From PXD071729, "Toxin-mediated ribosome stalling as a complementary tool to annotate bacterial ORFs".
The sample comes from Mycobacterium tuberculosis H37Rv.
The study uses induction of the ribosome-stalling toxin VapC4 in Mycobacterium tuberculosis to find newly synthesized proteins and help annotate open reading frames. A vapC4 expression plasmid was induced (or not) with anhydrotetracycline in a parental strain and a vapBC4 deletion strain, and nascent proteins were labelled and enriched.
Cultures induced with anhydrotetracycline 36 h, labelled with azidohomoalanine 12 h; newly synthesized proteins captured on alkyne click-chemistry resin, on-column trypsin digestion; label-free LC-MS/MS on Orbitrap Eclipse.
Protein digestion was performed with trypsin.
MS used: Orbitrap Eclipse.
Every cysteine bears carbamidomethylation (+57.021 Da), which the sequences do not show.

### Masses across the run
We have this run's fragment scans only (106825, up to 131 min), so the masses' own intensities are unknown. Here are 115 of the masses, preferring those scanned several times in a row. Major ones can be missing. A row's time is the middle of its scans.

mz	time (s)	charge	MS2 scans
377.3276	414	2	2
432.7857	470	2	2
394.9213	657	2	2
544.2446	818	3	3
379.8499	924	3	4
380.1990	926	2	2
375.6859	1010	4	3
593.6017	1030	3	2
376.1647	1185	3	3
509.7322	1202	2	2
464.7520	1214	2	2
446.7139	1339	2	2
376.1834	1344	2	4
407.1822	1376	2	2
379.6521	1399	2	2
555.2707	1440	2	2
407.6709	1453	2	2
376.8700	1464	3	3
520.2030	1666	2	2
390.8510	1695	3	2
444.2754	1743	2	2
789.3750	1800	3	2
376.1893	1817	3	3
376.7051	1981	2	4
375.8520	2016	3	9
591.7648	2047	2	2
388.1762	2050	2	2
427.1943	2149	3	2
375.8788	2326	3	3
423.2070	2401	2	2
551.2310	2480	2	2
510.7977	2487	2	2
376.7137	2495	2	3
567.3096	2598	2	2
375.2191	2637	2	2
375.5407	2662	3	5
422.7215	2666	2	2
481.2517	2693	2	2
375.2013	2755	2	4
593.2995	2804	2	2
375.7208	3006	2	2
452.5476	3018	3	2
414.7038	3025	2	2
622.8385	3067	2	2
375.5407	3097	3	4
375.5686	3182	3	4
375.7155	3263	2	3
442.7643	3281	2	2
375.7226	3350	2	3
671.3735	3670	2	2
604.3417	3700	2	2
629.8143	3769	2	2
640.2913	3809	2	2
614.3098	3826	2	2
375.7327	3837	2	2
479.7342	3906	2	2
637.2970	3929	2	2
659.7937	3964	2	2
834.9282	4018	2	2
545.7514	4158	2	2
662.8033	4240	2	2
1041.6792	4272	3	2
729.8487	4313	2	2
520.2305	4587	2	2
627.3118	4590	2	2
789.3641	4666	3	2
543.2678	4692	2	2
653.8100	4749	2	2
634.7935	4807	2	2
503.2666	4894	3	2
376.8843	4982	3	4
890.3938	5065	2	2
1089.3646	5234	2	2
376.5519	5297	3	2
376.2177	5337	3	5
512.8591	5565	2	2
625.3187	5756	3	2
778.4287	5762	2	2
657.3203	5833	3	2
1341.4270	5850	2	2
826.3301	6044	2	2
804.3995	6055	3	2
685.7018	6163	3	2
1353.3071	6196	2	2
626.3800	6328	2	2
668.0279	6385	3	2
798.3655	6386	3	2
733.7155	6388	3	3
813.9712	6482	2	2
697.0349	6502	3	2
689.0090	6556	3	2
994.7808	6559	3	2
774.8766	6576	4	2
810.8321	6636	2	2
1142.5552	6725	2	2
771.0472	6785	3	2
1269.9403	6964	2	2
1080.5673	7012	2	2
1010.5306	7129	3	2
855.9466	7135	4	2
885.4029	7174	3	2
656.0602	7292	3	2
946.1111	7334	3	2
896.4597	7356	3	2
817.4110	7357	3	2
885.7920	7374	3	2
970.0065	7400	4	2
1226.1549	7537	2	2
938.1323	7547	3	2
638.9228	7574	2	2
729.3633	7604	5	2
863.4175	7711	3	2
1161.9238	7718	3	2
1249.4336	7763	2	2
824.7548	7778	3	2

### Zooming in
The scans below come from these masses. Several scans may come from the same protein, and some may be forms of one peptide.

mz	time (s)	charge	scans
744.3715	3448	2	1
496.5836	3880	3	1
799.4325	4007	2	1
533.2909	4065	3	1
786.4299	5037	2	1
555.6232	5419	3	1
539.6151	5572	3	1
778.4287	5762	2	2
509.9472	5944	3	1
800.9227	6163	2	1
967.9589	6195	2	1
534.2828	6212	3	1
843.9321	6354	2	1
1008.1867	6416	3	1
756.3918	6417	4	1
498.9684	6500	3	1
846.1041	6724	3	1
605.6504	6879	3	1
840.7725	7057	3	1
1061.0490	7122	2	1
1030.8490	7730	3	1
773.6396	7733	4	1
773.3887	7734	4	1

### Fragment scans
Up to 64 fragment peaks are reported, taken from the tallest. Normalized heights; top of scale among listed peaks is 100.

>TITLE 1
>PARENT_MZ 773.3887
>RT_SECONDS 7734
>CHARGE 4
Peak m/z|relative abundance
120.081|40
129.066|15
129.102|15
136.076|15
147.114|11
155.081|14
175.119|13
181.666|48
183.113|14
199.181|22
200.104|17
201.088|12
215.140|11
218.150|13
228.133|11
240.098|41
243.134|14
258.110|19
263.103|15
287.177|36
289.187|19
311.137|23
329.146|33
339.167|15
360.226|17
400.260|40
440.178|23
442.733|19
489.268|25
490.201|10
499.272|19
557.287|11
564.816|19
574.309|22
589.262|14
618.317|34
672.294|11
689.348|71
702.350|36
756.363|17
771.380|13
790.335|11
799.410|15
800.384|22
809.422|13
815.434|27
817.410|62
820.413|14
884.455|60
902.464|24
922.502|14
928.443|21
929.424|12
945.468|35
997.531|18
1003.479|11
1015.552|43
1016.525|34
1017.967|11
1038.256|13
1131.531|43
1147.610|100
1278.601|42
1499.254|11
Identified fragments: y1+ at 147.114, y2+ at 218.150, y3+ at 289.187, y4+ at 360.226, y5+ at 489.268, y6+ at 618.317, y7+ at 689.348, y8+ at 817.410, y9+ at 945.468, y11+ at 1131.531, y12+ at 1278.601, b7+ at 702.350, b8+ at 815.434, b9+ at 902.464, b10+ at 1015.552, y1-H2O+ at 129.102, y8-NH3+ at 800.384, y9-NH3+ at 928.443, b9-H2O+ at 884.455, a2+ at 199.181, internal QA at 200.104, internal AE at 201.088, internal IE-CO at 215.140, internal QV at 228.133, internal EQ-H2O at 240.098, internal IE at 243.134, internal EQ at 258.110, internal FD at 263.103, internal EQA-H2O at 311.137, internal EQA at 329.146, immonium F at 120.081
Proposed peptide: ILGM[Oxidation]GDVLSLIEQAEQVFDAQQAEEAAAK - 99%

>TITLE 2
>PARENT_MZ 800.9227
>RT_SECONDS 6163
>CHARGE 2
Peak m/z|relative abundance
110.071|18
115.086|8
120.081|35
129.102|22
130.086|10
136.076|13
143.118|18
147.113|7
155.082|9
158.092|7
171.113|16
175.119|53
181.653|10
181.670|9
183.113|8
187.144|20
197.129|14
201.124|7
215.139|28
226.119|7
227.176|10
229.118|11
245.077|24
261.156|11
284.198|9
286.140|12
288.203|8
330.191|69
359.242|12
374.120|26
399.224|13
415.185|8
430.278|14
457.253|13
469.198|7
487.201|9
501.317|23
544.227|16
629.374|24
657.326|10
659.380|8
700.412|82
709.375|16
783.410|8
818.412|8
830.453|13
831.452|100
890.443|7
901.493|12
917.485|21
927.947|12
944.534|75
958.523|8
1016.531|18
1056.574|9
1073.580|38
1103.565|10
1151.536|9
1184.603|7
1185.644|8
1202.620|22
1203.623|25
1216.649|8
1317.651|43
Identified fragments: y1+ at 175.119, y2+ at 288.203, y3+ at 359.242, y4+ at 430.278, y5+ at 501.317, y6+ at 629.374, y7+ at 700.412, y8+ at 831.452, y9+ at 944.534, y10+ at 1073.580, y11+ at 1202.620, y12+ at 1317.651, b2+ at 171.113, b3+ at 284.198, b4+ at 399.224, y1-NH3+ at 158.092, y11-H2O+ at 1184.603, a2+ at 143.118, internal ID-CO at 201.124, internal ID at 229.118, internal DE at 245.077, internal GID at 286.140, internal DEE at 374.120, internal GIDE at 415.185, internal IDEE at 487.201, y11+ 13C at 1203.623
Proposed peptide: LGIDEELMAQAAAIR - 99%

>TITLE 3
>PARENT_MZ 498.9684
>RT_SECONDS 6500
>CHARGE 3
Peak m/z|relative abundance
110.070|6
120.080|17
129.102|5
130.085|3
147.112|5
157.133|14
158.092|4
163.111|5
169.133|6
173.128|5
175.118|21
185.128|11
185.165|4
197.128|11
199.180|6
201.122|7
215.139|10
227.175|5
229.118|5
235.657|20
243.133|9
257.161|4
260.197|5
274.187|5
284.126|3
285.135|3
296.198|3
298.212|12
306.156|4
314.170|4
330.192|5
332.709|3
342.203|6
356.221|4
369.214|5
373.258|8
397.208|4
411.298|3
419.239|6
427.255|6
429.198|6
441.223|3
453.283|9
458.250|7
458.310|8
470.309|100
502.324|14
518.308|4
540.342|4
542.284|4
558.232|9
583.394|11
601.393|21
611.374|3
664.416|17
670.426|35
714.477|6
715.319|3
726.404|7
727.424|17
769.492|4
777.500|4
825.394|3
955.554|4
Identified fragments: y1+ at 175.118, y2+ at 274.187, y3+ at 373.258, y4+ at 470.309, y4++ at 235.657, y5+ at 583.394, y6+ at 670.426, y7+ at 769.492, y9+ at 955.554, b2+ at 185.128, b3+ at 298.212, b4+ at 411.298, b5+ at 540.342, b6+ at 611.374, b7+ at 726.404, y1-NH3+ at 158.092, y2-NH3+ at 257.161, y4-NH3+ at 453.283, a2+ at 157.133, internal PV-CO at 169.133, internal SL-CO at 173.128, internal PV at 197.128, internal LL-CO at 199.180, internal SL at 201.122, internal LE-CO at 215.139, internal LL at 227.175, internal LE at 243.133, internal PVV at 296.198, internal LEA at 314.170, internal ALLE at 427.255, internal LEAD at 429.198
Proposed peptide: LALLEADVSLPVVR - 99%

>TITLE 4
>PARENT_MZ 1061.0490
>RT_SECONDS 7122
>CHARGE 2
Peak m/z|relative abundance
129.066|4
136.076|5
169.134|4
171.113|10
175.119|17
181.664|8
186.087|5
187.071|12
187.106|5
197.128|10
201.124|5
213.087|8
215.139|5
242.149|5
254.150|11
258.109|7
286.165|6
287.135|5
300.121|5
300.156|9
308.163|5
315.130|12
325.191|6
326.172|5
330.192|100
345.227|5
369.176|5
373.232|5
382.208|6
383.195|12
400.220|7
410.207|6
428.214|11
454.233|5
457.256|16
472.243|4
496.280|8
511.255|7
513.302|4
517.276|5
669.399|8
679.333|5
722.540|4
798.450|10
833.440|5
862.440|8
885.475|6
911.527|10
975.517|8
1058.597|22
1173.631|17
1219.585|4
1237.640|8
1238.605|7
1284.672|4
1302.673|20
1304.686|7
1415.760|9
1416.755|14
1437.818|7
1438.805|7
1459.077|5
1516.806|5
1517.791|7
Identified fragments: y1+ at 175.119, y3+ at 345.227, y7+ at 862.440, y8+ at 975.517, y10+ at 1237.640, b2+ at 171.113, b3+ at 242.149, b5+ at 428.214, y6-CH4SO+ at 669.399, y7-CH4SO+ at 798.450, y8-CH4SO+ at 911.527, y9-CH4SO+ at 1058.597, y10-CH4SO+ at 1173.631, y11-CH4SO+ at 1302.673, y12-CH4SO+ at 1415.760, y13-CH4SO+ at 1516.806, b5-H2O+ at 410.207, a5+ at 400.220, y12-CH4SO+ 13C at 1416.755
Proposed peptide: IGAGELTLEDFLEQM[Oxidation]LAVR - 90%

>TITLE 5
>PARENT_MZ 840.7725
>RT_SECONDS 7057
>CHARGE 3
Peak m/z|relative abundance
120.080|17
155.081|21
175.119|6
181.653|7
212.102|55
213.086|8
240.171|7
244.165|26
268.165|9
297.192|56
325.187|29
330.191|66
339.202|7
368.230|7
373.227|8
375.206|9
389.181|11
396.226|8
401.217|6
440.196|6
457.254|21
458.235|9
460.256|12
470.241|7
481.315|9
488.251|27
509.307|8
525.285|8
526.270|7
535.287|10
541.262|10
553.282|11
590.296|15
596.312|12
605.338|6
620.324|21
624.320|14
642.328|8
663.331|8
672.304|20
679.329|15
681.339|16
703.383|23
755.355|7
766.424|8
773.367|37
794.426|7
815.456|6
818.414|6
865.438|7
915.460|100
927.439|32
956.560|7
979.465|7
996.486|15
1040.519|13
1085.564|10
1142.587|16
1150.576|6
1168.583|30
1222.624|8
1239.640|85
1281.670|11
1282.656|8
Identified fragments: y2+ at 244.165, y3+ at 375.206, y5+ at 590.296, y6+ at 703.383, y7+ at 818.414, y8+ at 915.460, y8++ at 458.235, y10+ at 1085.564, y11+ at 1142.587, y12+ at 1239.640, y12++ at 620.324, b4+ at 389.181, b5+ at 488.251, b7+ at 642.328, b8+ at 773.367, b10+ at 927.439, b11+ at 1040.519, b13+ at 1168.583, b14+ at 1281.670, y12-NH3+ at 1222.624, b5-H2O+ at 470.241, b7-H2O+ at 624.320, b8-H2O+ at 755.355, b13-H2O+ at 1150.576, a5+ at 460.256, internal PG at 155.081, internal PGG at 212.102, internal PD at 213.086, internal PGL at 268.165, internal GLPG at 325.187, internal PGLA at 339.202, internal PGLAG at 396.226, internal PFGV at 401.217, internal PGMPG at 440.196, internal PGLAGL at 509.307, internal PDLSQ at 541.262, internal PGMPGL at 553.282, internal PDLSQM at 672.304, immonium F at 120.080
Proposed peptide: SPFGVPGMPGLAGLPGGLPDLSQMPK - 99%

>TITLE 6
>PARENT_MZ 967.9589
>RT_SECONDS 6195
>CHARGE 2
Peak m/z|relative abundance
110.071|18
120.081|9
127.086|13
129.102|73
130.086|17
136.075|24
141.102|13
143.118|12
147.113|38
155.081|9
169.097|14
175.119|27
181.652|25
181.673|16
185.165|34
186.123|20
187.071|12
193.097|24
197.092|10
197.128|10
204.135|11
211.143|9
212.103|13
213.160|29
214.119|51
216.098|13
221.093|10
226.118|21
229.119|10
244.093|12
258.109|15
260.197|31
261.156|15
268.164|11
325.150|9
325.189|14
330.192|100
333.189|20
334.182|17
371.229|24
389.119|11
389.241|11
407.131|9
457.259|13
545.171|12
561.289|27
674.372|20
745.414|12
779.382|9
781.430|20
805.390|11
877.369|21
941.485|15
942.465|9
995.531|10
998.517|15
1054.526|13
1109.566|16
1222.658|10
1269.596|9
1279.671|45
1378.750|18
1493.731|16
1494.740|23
Identified fragments: no assignments
Proposed peptide: unassigned

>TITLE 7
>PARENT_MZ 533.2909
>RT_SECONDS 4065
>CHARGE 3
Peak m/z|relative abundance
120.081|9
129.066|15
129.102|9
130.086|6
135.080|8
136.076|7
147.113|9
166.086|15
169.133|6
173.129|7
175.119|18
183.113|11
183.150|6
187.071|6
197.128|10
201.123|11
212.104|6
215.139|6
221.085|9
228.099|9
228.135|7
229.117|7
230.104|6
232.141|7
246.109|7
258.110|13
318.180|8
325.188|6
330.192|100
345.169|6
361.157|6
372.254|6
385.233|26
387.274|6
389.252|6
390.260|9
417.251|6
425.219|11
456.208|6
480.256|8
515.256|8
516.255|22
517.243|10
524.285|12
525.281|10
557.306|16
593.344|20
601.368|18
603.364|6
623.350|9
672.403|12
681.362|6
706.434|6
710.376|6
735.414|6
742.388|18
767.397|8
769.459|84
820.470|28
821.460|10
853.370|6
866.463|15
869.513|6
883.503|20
Identified fragments: y1+ at 147.113, y3++ at 173.129, y5+ at 601.368, y6+ at 672.403, y7+ at 769.459, y7++ at 385.233, y8+ at 883.503, b2+ at 129.066, b3+ at 258.110, y1-H2O+ at 129.102, y1-NH3+ at 130.086, internal SSA-H2O at 228.099, internal SSA at 246.109, internal LNP at 325.188, internal PAQQV at 524.285, internal PAQQVV at 623.350
Proposed peptide: GAEVSSALNPAQQVVK - 99%

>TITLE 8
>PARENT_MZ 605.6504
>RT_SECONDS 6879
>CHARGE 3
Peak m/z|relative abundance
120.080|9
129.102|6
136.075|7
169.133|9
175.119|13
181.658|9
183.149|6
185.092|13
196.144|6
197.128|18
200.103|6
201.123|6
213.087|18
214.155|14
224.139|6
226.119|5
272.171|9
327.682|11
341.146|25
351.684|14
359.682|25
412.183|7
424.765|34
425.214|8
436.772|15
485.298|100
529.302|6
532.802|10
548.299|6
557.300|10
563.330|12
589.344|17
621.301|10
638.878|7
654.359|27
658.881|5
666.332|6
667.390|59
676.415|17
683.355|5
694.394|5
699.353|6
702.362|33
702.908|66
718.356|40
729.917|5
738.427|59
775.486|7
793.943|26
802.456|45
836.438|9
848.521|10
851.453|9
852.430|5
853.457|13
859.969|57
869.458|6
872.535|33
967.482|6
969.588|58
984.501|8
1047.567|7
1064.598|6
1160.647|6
Identified fragments: y6+ at 621.301, y7+ at 718.356, y7++ at 359.682, b7+ at 683.355, b9+ at 853.457, b10+ at 984.501, y1-H2O+ at 129.102, y6-CH4SO+ at 557.300, y7-CH4SO+ at 654.359, y7-CH4SO++ at 327.682, b7-NH3+ at 666.332, b9-NH3+ at 836.438, b10-NH3+ at 967.482
Proposed peptide: MGPIGNLLGMLPGAAQM[Oxidation]K - 90%
Another precursor seems to contribute: QLPPVIAAVFR, charge 2, m/z 605.87; its peaks: y1+ at 175.119, y5+ at 563.330, y6+ at 676.415, y7+ at 775.486, y8+ at 872.535, y9+ at 969.588

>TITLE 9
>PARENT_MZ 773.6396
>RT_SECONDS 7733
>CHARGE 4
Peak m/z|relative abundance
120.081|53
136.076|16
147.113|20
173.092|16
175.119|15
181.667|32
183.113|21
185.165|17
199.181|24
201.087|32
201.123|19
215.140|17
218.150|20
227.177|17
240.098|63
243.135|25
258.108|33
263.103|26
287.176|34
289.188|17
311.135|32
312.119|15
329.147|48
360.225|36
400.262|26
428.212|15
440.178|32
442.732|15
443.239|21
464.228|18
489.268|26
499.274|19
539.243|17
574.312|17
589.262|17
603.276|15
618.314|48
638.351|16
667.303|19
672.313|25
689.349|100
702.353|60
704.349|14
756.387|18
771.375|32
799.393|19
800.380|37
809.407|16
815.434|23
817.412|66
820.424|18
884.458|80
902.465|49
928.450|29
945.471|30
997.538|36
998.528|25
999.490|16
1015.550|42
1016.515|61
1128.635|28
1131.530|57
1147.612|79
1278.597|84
Identified fragments: y1+ at 147.113, y2+ at 218.150, y3+ at 289.188, y4+ at 360.225, y5+ at 489.268, y6+ at 618.314, y7+ at 689.349, y8+ at 817.412, y9+ at 945.471, y10+ at 1016.515, y11+ at 1131.530, y12+ at 1278.597, b2+ at 227.177, b6+ at 603.276, b7+ at 702.353, b8+ at 815.434, b9+ at 902.465, b10+ at 1015.550, b11+ at 1128.635, y2-NH3+ at 201.123, y8-H2O+ at 799.393, y8-NH3+ at 800.380, y9-NH3+ at 928.450, y9-H2O++ at 464.228, b7-CH4SO+ at 638.351, b9-H2O+ at 884.458, b10-H2O+ at 997.538, a2+ at 199.181, internal AE-CO at 173.092, internal AE at 201.087, internal IE-CO at 215.140, internal EQ-H2O at 240.098, internal IE at 243.135, internal EQ at 258.108, internal FD at 263.103, internal EQA-H2O at 311.135, internal EQA at 329.147, internal AEQV at 428.212, immonium F at 120.081
Proposed peptide: ILGM[Oxidation]GDVLSLIEQAEQVFDAQQAEEAAAK isolated at M+1 - 99%

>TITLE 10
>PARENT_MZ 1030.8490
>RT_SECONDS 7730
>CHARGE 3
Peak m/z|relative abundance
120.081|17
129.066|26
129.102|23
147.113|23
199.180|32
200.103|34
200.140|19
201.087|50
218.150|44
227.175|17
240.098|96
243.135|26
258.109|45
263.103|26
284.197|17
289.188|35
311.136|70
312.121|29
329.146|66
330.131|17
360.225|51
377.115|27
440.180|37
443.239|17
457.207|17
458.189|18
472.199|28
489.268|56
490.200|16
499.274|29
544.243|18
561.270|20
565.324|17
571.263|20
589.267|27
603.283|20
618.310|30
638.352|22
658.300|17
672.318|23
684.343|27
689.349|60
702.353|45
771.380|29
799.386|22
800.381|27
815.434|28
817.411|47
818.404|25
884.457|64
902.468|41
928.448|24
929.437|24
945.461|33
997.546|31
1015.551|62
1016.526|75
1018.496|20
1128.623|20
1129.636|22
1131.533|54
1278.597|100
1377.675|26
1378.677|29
The same neutral mass as scan 1, at another charge and at about the same time. The peaks in common include that scan's y4+, y5+, y6+, y7+, y8+, y9+, y11+ and y12+.
Identified fragments: y1+ at 147.113, y2+ at 218.150, y3+ at 289.188, y4+ at 360.225, y5+ at 489.268, y6+ at 618.310, y7+ at 689.349, y8+ at 817.411, y9+ at 945.461, y11+ at 1131.533, y12+ at 1278.597, y13+ at 1377.675, b2+ at 227.175, b3+ at 284.197, b6+ at 603.283, b7+ at 702.353, b8+ at 815.434, b9+ at 902.468, b10+ at 1015.551, b11+ at 1128.623, y1-H2O+ at 129.102, y2-H2O+ at 200.140, y7-NH3+ at 672.318, y8-NH3+ at 800.381, y9-NH3+ at 928.448, b7-CH4SO+ at 638.352, b7-H2O+ at 684.343, b9-H2O+ at 884.457, b10-H2O+ at 997.546, a2+ at 199.180, internal QA at 200.103, internal AE at 201.087, internal EQ-H2O at 240.098, internal IE at 243.135, internal EQ at 258.109, internal FD at 263.103, internal EQA-H2O at 311.136, internal AEE-H2O at 312.121, internal EQA at 329.146, internal AEE at 330.131, internal GM[Oxidation]GD at 377.115, internal QAEQ at 457.207, internal EQAE at 458.189, immonium F at 120.081, b11+ 13C at 1129.636, y13+ 13C at 1378.677
Proposed peptide: ILGM[Oxidation]GDVLSLIEQAEQVFDAQQAEEAAAK - 99%

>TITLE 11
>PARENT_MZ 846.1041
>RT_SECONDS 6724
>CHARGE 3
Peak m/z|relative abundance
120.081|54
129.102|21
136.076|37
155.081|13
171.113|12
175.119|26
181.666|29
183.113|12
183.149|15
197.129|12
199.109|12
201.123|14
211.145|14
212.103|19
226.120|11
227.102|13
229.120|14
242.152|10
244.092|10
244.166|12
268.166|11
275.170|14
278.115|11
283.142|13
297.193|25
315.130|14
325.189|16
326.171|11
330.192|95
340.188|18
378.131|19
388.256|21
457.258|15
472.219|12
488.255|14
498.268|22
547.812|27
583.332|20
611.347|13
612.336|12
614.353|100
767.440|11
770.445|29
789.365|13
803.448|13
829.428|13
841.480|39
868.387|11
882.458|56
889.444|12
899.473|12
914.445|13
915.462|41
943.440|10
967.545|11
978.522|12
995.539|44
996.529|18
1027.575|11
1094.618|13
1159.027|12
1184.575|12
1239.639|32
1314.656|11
Against scan 5, this peptide measures about 15.99 Da heavier. Recurring here: scan 5's b5+, y2+, y8+ and y12+. Moved by the same mass: that scan's b8+ to 789.365, b10+ to 943.440, b13+ to 1184.575.
Identified fragments: y2+ at 244.166, y8+ at 915.462, y12+ at 1239.639, b5+ at 488.255, b8+ at 789.365, b10+ at 943.440, b13+ at 1184.575, y1-H2O+ at 129.102, b9-H2O+ at 868.387, immonium F at 120.081
Proposed peptide: SPFGVPGM[Oxidation]PGLAGLPGGLPDLSQMPK - 90%

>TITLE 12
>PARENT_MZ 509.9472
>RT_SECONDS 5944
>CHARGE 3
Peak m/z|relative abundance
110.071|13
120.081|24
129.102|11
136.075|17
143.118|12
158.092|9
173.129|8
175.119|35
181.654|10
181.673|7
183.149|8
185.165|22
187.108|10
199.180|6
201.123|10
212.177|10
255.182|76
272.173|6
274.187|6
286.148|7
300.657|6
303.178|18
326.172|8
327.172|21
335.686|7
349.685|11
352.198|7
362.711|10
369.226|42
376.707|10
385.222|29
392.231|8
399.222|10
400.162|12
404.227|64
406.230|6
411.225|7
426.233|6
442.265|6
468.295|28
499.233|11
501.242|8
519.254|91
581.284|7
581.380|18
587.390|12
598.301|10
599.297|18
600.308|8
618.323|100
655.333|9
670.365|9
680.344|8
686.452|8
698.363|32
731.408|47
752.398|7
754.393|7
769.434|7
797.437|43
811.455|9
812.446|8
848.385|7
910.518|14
Identified fragments: y1+ at 175.119, y3+ at 303.178, y4+ at 404.227, y5+ at 519.254, y6+ at 618.323, y7+ at 731.408, b5+ at 599.297, b6+ at 698.363, b6++ at 349.685, b7+ at 797.437, b7++ at 399.222, b8+ at 910.518, y1-NH3+ at 158.092, y3-NH3+ at 286.148, y5-H2O+ at 501.242, y6-H2O+ at 600.308, y6-H2O++ at 300.657, b5-H2O+ at 581.284, a6+ at 670.365, a7+ at 769.434, internal HFD at 400.162, internal HFDV at 499.233, immonium H at 110.071, immonium F at 120.081
Proposed peptide: AKHFDVVIVDTAGR - 99%

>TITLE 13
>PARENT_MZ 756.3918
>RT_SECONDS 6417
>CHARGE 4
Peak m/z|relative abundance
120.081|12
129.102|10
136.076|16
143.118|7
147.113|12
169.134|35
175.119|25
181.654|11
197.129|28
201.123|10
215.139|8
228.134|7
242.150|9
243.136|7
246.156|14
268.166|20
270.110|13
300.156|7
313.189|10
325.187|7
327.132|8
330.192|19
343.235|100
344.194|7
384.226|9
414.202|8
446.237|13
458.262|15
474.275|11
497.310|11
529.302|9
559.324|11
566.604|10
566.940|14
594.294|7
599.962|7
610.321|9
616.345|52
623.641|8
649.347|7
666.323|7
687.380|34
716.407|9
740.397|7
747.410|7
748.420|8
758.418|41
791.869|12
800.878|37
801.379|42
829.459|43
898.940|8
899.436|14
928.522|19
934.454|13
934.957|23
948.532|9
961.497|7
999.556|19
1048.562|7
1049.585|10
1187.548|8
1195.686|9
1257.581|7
Identified fragments: y1+ at 175.119, y2+ at 246.156, y4+ at 446.237, y5+ at 559.324, y6+ at 616.345, y7+ at 687.380, y7++ at 344.194, y8+ at 758.418, y9+ at 829.459, y10+ at 928.522, y11+ at 999.556, y13+ at 1195.686, y21++ at 961.497, b3+ at 228.134, b4+ at 325.187, y6-NH3++ at 300.156, y8-H2O+ at 740.397, internal AVA at 242.150, internal PVA at 268.166, internal PGD at 270.110, internal AVAA at 313.189, internal GPGD at 327.132, internal PVFAPH at 649.347, immonium F at 120.081
Proposed peptide: AGVPVFAPHPGASPESGPGDPVAVAAAGLAEAR - 90%

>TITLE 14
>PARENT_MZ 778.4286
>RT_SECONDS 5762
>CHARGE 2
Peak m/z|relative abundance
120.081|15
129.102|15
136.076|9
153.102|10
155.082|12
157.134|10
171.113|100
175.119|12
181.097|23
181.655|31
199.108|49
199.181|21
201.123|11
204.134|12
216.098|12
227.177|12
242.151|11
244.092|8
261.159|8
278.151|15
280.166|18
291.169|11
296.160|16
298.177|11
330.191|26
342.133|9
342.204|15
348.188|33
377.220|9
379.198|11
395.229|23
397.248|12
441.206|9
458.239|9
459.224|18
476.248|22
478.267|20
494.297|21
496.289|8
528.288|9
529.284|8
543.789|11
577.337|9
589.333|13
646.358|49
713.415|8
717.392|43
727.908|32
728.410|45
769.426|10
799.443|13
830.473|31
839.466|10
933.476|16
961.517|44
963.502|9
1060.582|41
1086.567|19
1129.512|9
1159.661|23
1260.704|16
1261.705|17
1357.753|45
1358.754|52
Identified fragments: y2+ at 204.134, y3+ at 291.169, y4+ at 348.188, y5+ at 476.248, y6+ at 589.333, y7+ at 646.358, y8+ at 717.392, y9+ at 830.473, y10+ at 961.517, y11+ at 1060.582, y12+ at 1159.661, y13+ at 1260.704, y14+ at 1357.753, y15++ at 727.908, b2+ at 199.108, b3+ at 296.160, b8+ at 839.466, y1-H2O+ at 129.102, y5-H2O+ at 458.239, y5-NH3+ at 459.224, b2-H2O+ at 181.097, b3-H2O+ at 278.151, b4-H2O+ at 379.198, b5-H2O+ at 478.267, b6-H2O+ at 577.337, a2+ at 171.113, precursor-H2O++ at 769.426, internal TV at 201.123, internal LQ at 242.151, internal PTV-H2O at 280.166, internal PTV at 298.177, internal PPTV at 395.229, internal PTVV at 397.248, internal PPTVV at 494.297, internal PTVVM at 528.288, y15++ 13C at 728.410, y13+ 13C at 1261.705, y14+ 13C at 1358.754
Proposed peptide: TPPTVVMLAGLQGSGK - 99%

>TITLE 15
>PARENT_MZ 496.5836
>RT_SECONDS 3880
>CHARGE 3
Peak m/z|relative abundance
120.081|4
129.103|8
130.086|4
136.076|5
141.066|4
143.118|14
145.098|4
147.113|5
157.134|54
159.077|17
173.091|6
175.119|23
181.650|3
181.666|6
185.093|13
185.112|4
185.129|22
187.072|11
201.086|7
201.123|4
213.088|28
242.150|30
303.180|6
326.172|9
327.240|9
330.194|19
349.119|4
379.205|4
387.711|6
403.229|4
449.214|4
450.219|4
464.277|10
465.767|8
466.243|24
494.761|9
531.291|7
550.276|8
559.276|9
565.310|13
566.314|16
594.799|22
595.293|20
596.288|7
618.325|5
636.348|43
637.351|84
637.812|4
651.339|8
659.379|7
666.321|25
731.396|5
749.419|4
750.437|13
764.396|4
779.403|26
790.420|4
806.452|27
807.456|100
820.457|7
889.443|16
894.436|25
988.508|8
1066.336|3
Identified fragments: y1+ at 175.119, y3+ at 403.229, y4+ at 531.291, y5+ at 659.379, y5++ at 330.194, y6++ at 387.711, y7+ at 889.443, y8+ at 988.508, y8++ at 494.761, y9++ at 559.276, y10++ at 594.799, y11++ at 651.339, b2+ at 187.072, y9-H2O++ at 550.276, a2+ at 159.077
Proposed peptide: DALAEVDDKQLDR - 99%
Another precursor seems to contribute: ALGIAVYQR, charge 2, m/z 495.79; its peaks: b2+ at 185.129, b3+ at 242.150, y2+ at 303.180, y3+ at 466.243, y4+ at 565.310, y5+ at 636.348, y7+ at 806.452

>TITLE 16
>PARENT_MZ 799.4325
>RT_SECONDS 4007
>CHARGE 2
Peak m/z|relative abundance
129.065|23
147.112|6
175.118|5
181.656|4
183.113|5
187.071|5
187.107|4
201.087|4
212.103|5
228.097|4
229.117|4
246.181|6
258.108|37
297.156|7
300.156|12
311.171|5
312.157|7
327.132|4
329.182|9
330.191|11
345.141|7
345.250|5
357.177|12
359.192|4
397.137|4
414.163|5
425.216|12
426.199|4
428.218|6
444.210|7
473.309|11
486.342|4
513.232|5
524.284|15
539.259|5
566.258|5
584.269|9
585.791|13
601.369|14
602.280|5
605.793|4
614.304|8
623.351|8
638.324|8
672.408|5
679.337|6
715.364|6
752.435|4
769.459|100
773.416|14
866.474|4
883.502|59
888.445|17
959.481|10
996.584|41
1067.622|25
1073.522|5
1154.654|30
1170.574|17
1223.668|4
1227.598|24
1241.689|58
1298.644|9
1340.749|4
The same neutral mass as scan 7, in a different charge state. Shared peaks include scan 7's b2+, b3+, y1+, y5+, y6+, y7+ and y8+.
Identified fragments: y1+ at 147.112, y2+ at 246.181, y3+ at 345.250, y4+ at 473.309, y5+ at 601.369, y6+ at 672.408, y7+ at 769.459, y8+ at 883.502, y9+ at 996.584, y10+ at 1067.622, y11+ at 1154.654, y12+ at 1241.689, y13+ at 1340.749, b2+ at 129.065, b3+ at 258.108, b4+ at 357.177, b5+ at 444.210, b7+ at 602.280, b8+ at 715.364, y7-NH3+ at 752.435, y8-NH3+ at 866.474, y12-H2O+ at 1223.668, b5-H2O+ at 426.199, b6-H2O+ at 513.232, b7-H2O+ at 584.269, a4+ at 329.182, internal VS at 187.107, internal AE at 201.087, internal NP at 212.103, internal EV at 229.117, internal PAQ at 297.156, internal SSAL at 359.192, internal PAQQ at 425.216, internal PAQQV at 524.284, internal PAQQVV at 623.351
Proposed peptide: GAEVSSALNPAQQVVK - 99%
Another precursor seems to contribute: GEIAGPNADGDDVLVR, charge 2, m/z 799.40; its peaks: y1+ at 175.118, b2+ at 187.071, b3+ at 300.156, b5+ at 428.218, y4+ at 486.342, y7+ at 773.416, y8+ at 888.445, y9+ at 959.481, y10+ at 1073.522, y11+ at 1170.574, y12+ at 1227.598

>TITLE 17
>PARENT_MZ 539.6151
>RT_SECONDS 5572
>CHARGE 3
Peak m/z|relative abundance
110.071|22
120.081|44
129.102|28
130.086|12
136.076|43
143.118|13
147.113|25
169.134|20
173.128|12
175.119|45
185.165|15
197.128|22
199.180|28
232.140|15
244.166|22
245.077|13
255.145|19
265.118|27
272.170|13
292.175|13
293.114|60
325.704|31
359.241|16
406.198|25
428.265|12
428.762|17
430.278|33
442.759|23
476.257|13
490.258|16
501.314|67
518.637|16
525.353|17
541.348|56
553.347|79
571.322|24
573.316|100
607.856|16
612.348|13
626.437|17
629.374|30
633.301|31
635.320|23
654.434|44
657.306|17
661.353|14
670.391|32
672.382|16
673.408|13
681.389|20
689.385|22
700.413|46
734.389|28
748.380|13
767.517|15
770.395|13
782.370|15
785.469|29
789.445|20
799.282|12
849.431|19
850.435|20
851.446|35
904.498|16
Against scan 2, this peptide measures about 15.99 Da heavier. Recurring here: scan 2's y1+, y3+, y4+, y5+, y6+ and y7+.
Identified fragments: y1+ at 175.119, y3+ at 359.241, y4+ at 430.278, y5+ at 501.314, y6+ at 629.374, y7+ at 700.413, b6+ at 657.306, b7+ at 770.395, y6-NH3+ at 612.348, a2+ at 143.118
Proposed peptide: LGIDEELM[Oxidation]AQAAAIR - 99%
Another precursor seems to contribute: YELVPGFPR, charge 2, m/z 539.29; its peaks: y2+ at 272.170, b2+ at 293.114, b3+ at 406.198, y5+ at 573.316, y6+ at 672.382, y7+ at 785.469

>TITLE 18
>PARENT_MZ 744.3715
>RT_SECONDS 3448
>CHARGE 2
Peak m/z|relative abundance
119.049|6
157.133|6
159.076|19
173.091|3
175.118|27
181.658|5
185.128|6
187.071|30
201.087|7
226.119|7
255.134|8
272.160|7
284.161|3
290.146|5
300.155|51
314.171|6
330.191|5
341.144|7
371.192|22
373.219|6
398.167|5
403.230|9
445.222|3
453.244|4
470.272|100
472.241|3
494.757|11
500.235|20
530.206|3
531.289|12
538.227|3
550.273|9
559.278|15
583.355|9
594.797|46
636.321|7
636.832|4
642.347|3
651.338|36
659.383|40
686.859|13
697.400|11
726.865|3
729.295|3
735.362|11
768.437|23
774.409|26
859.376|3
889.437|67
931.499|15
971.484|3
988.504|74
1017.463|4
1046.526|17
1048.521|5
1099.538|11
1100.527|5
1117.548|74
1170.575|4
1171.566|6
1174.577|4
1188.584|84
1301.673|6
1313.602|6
Same neutral mass as scan 15, in a different charge state, but 7 min earlier. Recurring here: scan 15's y4+, y5+, y7+, y8+, y8++, y9++, y10++ and y11++.
Identified fragments: y1+ at 175.118, y2+ at 290.146, y3+ at 403.230, y4+ at 531.289, y5+ at 659.383, y6+ at 774.409, y7+ at 889.437, y7++ at 445.222, y8+ at 988.504, y8++ at 494.757, y9+ at 1117.548, y9++ at 559.278, y10+ at 1188.584, y10++ at 594.797, y11+ at 1301.673, y11++ at 651.338, y12++ at 686.859, b2+ at 187.071, b3+ at 300.155, b4+ at 371.192, b5+ at 500.235, y8-NH3+ at 971.484, y9-H2O+ at 1099.538, y9-NH3+ at 1100.527, y9-H2O++ at 550.273, y10-H2O+ at 1170.575, y10-NH3+ at 1171.566, a2+ at 159.076, a3+ at 272.160, a5+ at 472.241, precursor-H2O++ at 735.362, internal AL-CO at 157.133, internal AE-CO at 173.091, internal AL at 185.128, internal AE at 201.087, internal LAE at 314.171
Proposed peptide: DALAEVDDKQLDR - 99%
Another precursor seems to contribute: ASGPQDYANIPPTR, charge 2, m/z 743.87; its peaks: y3+ at 373.219, y4+ at 470.272, y5+ at 583.355, y6+ at 697.400, y7+ at 768.437, y8+ at 931.499, b10+ at 1017.463, y9+ at 1046.526, y10+ at 1174.577

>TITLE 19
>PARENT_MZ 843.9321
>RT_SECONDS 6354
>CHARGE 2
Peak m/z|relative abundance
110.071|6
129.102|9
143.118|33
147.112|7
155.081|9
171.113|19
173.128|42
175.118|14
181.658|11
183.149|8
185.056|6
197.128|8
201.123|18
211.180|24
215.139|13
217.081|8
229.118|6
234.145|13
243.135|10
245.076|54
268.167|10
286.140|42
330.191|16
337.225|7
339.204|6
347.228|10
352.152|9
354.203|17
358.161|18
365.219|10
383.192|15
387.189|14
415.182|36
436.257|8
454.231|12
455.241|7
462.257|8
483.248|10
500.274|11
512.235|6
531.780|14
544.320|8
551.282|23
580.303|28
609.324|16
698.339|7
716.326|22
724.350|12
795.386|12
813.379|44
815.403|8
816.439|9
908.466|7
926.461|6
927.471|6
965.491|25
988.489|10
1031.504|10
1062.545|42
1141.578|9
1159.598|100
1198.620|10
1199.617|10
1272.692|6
Identified fragments: y1+ at 147.112, y2+ at 234.145, y3+ at 347.228, y4+ at 462.257, y5+ at 609.324, y6+ at 724.350, y7+ at 795.386, y8+ at 908.466, y9+ at 965.491, y9++ at 483.248, y10+ at 1062.545, y10++ at 531.780, y11+ at 1159.598, y11++ at 580.303, y12+ at 1272.692, b2+ at 171.113, b3+ at 286.140, b4+ at 415.182, y1-H2O+ at 129.102, y11-H2O+ at 1141.578, a2+ at 143.118, a4+ at 387.189, internal PG at 155.081, internal LS-CO at 173.128, internal LS at 201.123, internal EL-CO at 215.139, internal DE-CO at 217.081, internal LD at 229.118, internal EL at 243.135, internal DE at 245.076, internal PGL at 268.167, internal PGLA at 339.204, internal LDE at 358.161, internal LPPG at 365.219, internal PPGLA at 436.257, internal PGLAD at 454.231, internal PPGLAD at 551.282
Proposed peptide: GLDELPPGLADFDLSK - 99%

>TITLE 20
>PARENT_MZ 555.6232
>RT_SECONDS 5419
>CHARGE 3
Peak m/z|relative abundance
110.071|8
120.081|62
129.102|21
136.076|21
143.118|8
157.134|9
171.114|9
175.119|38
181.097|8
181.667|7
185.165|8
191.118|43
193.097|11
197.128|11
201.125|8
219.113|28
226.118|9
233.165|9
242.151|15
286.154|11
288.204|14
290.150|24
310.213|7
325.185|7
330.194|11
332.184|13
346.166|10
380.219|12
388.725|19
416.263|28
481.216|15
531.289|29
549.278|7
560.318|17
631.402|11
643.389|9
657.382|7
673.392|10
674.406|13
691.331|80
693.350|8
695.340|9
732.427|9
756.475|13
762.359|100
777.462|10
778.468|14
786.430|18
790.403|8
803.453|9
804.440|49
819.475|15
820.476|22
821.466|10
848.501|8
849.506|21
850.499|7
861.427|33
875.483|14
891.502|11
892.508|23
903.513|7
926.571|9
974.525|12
Identified fragments: y1+ at 175.119, y3+ at 416.263, y4+ at 531.289, y5+ at 691.331, y5++ at 346.166, y6+ at 762.359, y7+ at 861.427, b5+ at 481.216, b8+ at 804.440, b9+ at 903.513, y2-NH3+ at 286.154, b8-H2O+ at 786.430, immonium H at 110.071
Proposed peptide: GQGHTPLLVACDLQR - 99%

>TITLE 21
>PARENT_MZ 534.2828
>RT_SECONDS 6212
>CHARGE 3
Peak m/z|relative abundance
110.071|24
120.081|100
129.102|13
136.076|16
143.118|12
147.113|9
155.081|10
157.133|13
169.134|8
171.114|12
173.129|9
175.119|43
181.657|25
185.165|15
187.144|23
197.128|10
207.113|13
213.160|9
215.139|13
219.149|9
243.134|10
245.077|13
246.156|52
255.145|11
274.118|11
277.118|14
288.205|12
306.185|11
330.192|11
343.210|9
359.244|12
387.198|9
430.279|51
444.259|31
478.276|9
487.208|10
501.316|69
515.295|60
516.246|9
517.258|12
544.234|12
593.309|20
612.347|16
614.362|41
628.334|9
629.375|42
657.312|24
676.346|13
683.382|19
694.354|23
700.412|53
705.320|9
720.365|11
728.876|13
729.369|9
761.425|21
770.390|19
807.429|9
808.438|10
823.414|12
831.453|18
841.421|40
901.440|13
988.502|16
Same neutral mass as scan 2, at another charge. The peaks in common include scan 2's y1+, y2+, y3+, y4+, y5+, y6+, y7+ and y8+.
Identified fragments: y1+ at 175.119, y2+ at 288.205, y3+ at 359.244, y4+ at 430.279, y5+ at 501.316, y6+ at 629.375, y7+ at 700.412, y8+ at 831.453, b2+ at 171.114, b6+ at 657.312, b7+ at 770.390, b8+ at 901.440, y6-NH3+ at 612.347, y7-NH3+ at 683.382, y11-NH3++ at 593.309, a2+ at 143.118, internal IDEE at 487.208
Proposed peptide: LGIDEELMAQAAAIR - 99%

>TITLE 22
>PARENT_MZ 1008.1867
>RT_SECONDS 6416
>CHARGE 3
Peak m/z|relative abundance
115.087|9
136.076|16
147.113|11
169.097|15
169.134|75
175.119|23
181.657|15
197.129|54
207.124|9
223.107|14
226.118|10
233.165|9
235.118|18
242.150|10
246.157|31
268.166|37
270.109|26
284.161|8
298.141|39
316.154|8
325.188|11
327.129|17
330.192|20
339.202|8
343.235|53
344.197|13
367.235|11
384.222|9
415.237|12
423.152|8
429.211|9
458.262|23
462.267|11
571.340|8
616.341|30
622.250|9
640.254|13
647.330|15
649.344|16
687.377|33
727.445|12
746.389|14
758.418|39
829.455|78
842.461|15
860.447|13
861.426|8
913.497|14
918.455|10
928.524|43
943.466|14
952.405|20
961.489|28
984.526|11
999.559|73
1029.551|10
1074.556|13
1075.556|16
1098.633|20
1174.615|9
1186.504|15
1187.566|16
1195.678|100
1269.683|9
The same neutral mass as scan 13, in a different charge state and at about the same time. Shared peaks include that scan's y7+, y7++, y8+, y9+, y10+, y11+, y13+ and y21++.
Identified fragments: y1+ at 175.119, y2+ at 246.157, y6+ at 616.341, y7+ at 687.377, y7++ at 344.197, y8+ at 758.418, y9+ at 829.455, y9++ at 415.237, y10+ at 928.524, y11+ at 999.559, y12+ at 1098.633, y13+ at 1195.678, y21++ at 961.489, b4+ at 325.188, y4-NH3+ at 429.211, y19-H2O++ at 860.447, internal AP at 169.097, internal VP-CO at 169.134, internal VP at 197.129, internal PH-CO at 207.124, internal PGA at 226.118, internal PH at 235.118, internal AVA at 242.150, internal PVA at 268.166, internal PGD at 270.109, internal GPGD at 327.129, internal PVAV at 367.235, internal PVFAPH at 649.344
Proposed peptide: AGVPVFAPHPGASPESGPGDPVAVAAAGLAEAR - 90%
Another precursor seems to contribute: VSELPAGHGLNVNTLSYGDLAADGVIDPVK, charge 3, m/z 1007.86; its peaks: y1+ at 147.113, y3+ at 343.235, y4+ at 458.262, y8+ at 842.461, y9+ at 913.497, b11+ at 1075.556

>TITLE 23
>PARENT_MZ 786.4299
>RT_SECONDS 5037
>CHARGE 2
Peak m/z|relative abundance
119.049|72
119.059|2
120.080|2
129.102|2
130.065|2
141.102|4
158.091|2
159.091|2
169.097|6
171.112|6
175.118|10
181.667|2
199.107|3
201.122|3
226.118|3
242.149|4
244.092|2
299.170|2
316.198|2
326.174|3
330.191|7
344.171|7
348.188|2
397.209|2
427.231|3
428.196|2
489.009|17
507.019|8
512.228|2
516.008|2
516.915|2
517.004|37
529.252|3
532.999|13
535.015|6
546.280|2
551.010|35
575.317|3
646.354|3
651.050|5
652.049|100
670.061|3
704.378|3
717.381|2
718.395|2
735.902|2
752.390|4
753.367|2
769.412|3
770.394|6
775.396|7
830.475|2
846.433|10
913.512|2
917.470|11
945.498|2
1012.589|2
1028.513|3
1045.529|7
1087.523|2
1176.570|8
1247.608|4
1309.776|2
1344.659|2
Relative to scan 14, this peptide measures about 16.00 Da heavier. Shared peaks include that scan's b2+, y4+, y7+ and y9+. Moved by the same mass, divided by the ion's charge: scan 14's y15++ to 735.902.
Identified fragments: y4+ at 348.188, y7+ at 646.354, y9+ at 830.475, y15++ at 735.902, b2+ at 199.107, b4+ at 397.209, y1-H2O+ at 129.102, y10-CH4SO+ at 913.512, a2+ at 171.112
Proposed peptide: TPPTVVM[Oxidation]LAGLQGSGK - 90%
Another precursor seems to contribute: DLPAMQAAAETAVER, charge 2, m/z 786.89; its peaks: y1+ at 175.118, b3+ at 326.174, y5+ at 575.317, y7+ at 775.396, y8+ at 846.433, y9+ at 917.470, y10+ at 1045.529, y11+ at 1176.570, y12+ at 1247.608, y13+ at 1344.659

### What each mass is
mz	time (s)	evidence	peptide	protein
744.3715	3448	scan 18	DALAEVDDKQLDR	ffh
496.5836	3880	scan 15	DALAEVDDKQLDR	ffh
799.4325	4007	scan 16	GAEVSSALNPAQQVVK	ffh
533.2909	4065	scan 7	GAEVSSALNPAQQVVK	ffh
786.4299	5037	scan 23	TPPTVVM[Oxidation]LAGLQGSGK	ffh
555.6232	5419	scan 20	GQGHTPLLVACDLQR	ffh
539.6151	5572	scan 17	LGIDEELM[Oxidation]AQAAAIR	ffh
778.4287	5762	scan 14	TPPTVVMLAGLQGSGK	ffh
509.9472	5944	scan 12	AKHFDVVIVDTAGR	ffh
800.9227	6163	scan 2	LGIDEELMAQAAAIR	ffh
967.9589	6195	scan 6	unlabelled	-
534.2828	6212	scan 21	LGIDEELMAQAAAIR	ffh
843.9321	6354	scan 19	GLDELPPGLADFDLSK	ffh
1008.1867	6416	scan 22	AGVPVFAPHPGASPESGPGDPVAVAAAGLAEAR	ffh
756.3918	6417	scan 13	AGVPVFAPHPGASPESGPGDPVAVAAAGLAEAR	ffh
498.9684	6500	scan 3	LALLEADVSLPVVR	ffh
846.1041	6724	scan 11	SPFGVPGM[Oxidation]PGLAGLPGGLPDLSQMPK	ffh
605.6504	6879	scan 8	MGPIGNLLGMLPGAAQM[Oxidation]K	ffh
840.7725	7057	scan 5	SPFGVPGMPGLAGLPGGLPDLSQMPK	ffh
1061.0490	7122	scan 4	IGAGELTLEDFLEQM[Oxidation]LAVR	ffh
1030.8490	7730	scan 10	ILGM[Oxidation]GDVLSLIEQAEQVFDAQQAEEAAAK	ffh
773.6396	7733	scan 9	ILGM[Oxidation]GDVLSLIEQAEQVFDAQQAEEAAAK isolated at M+1	ffh
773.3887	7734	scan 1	ILGM[Oxidation]GDVLSLIEQAEQVFDAQQAEEAAAK	ffh

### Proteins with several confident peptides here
- Scans 1, 2, 3, 4, 5, 7, 8, 9, 10, 11, 12, 13, 14, 15, 16, 17, 18, 19, 20, 21, 22 and 23: 13 peptides of Signal recognition particle protein (ffh, P9WGD7). These scans cover residues 36-49, 61-76, 98-113, 126-140, 154-215, 300-347, 349-379 and 477-518 of its 525 residues.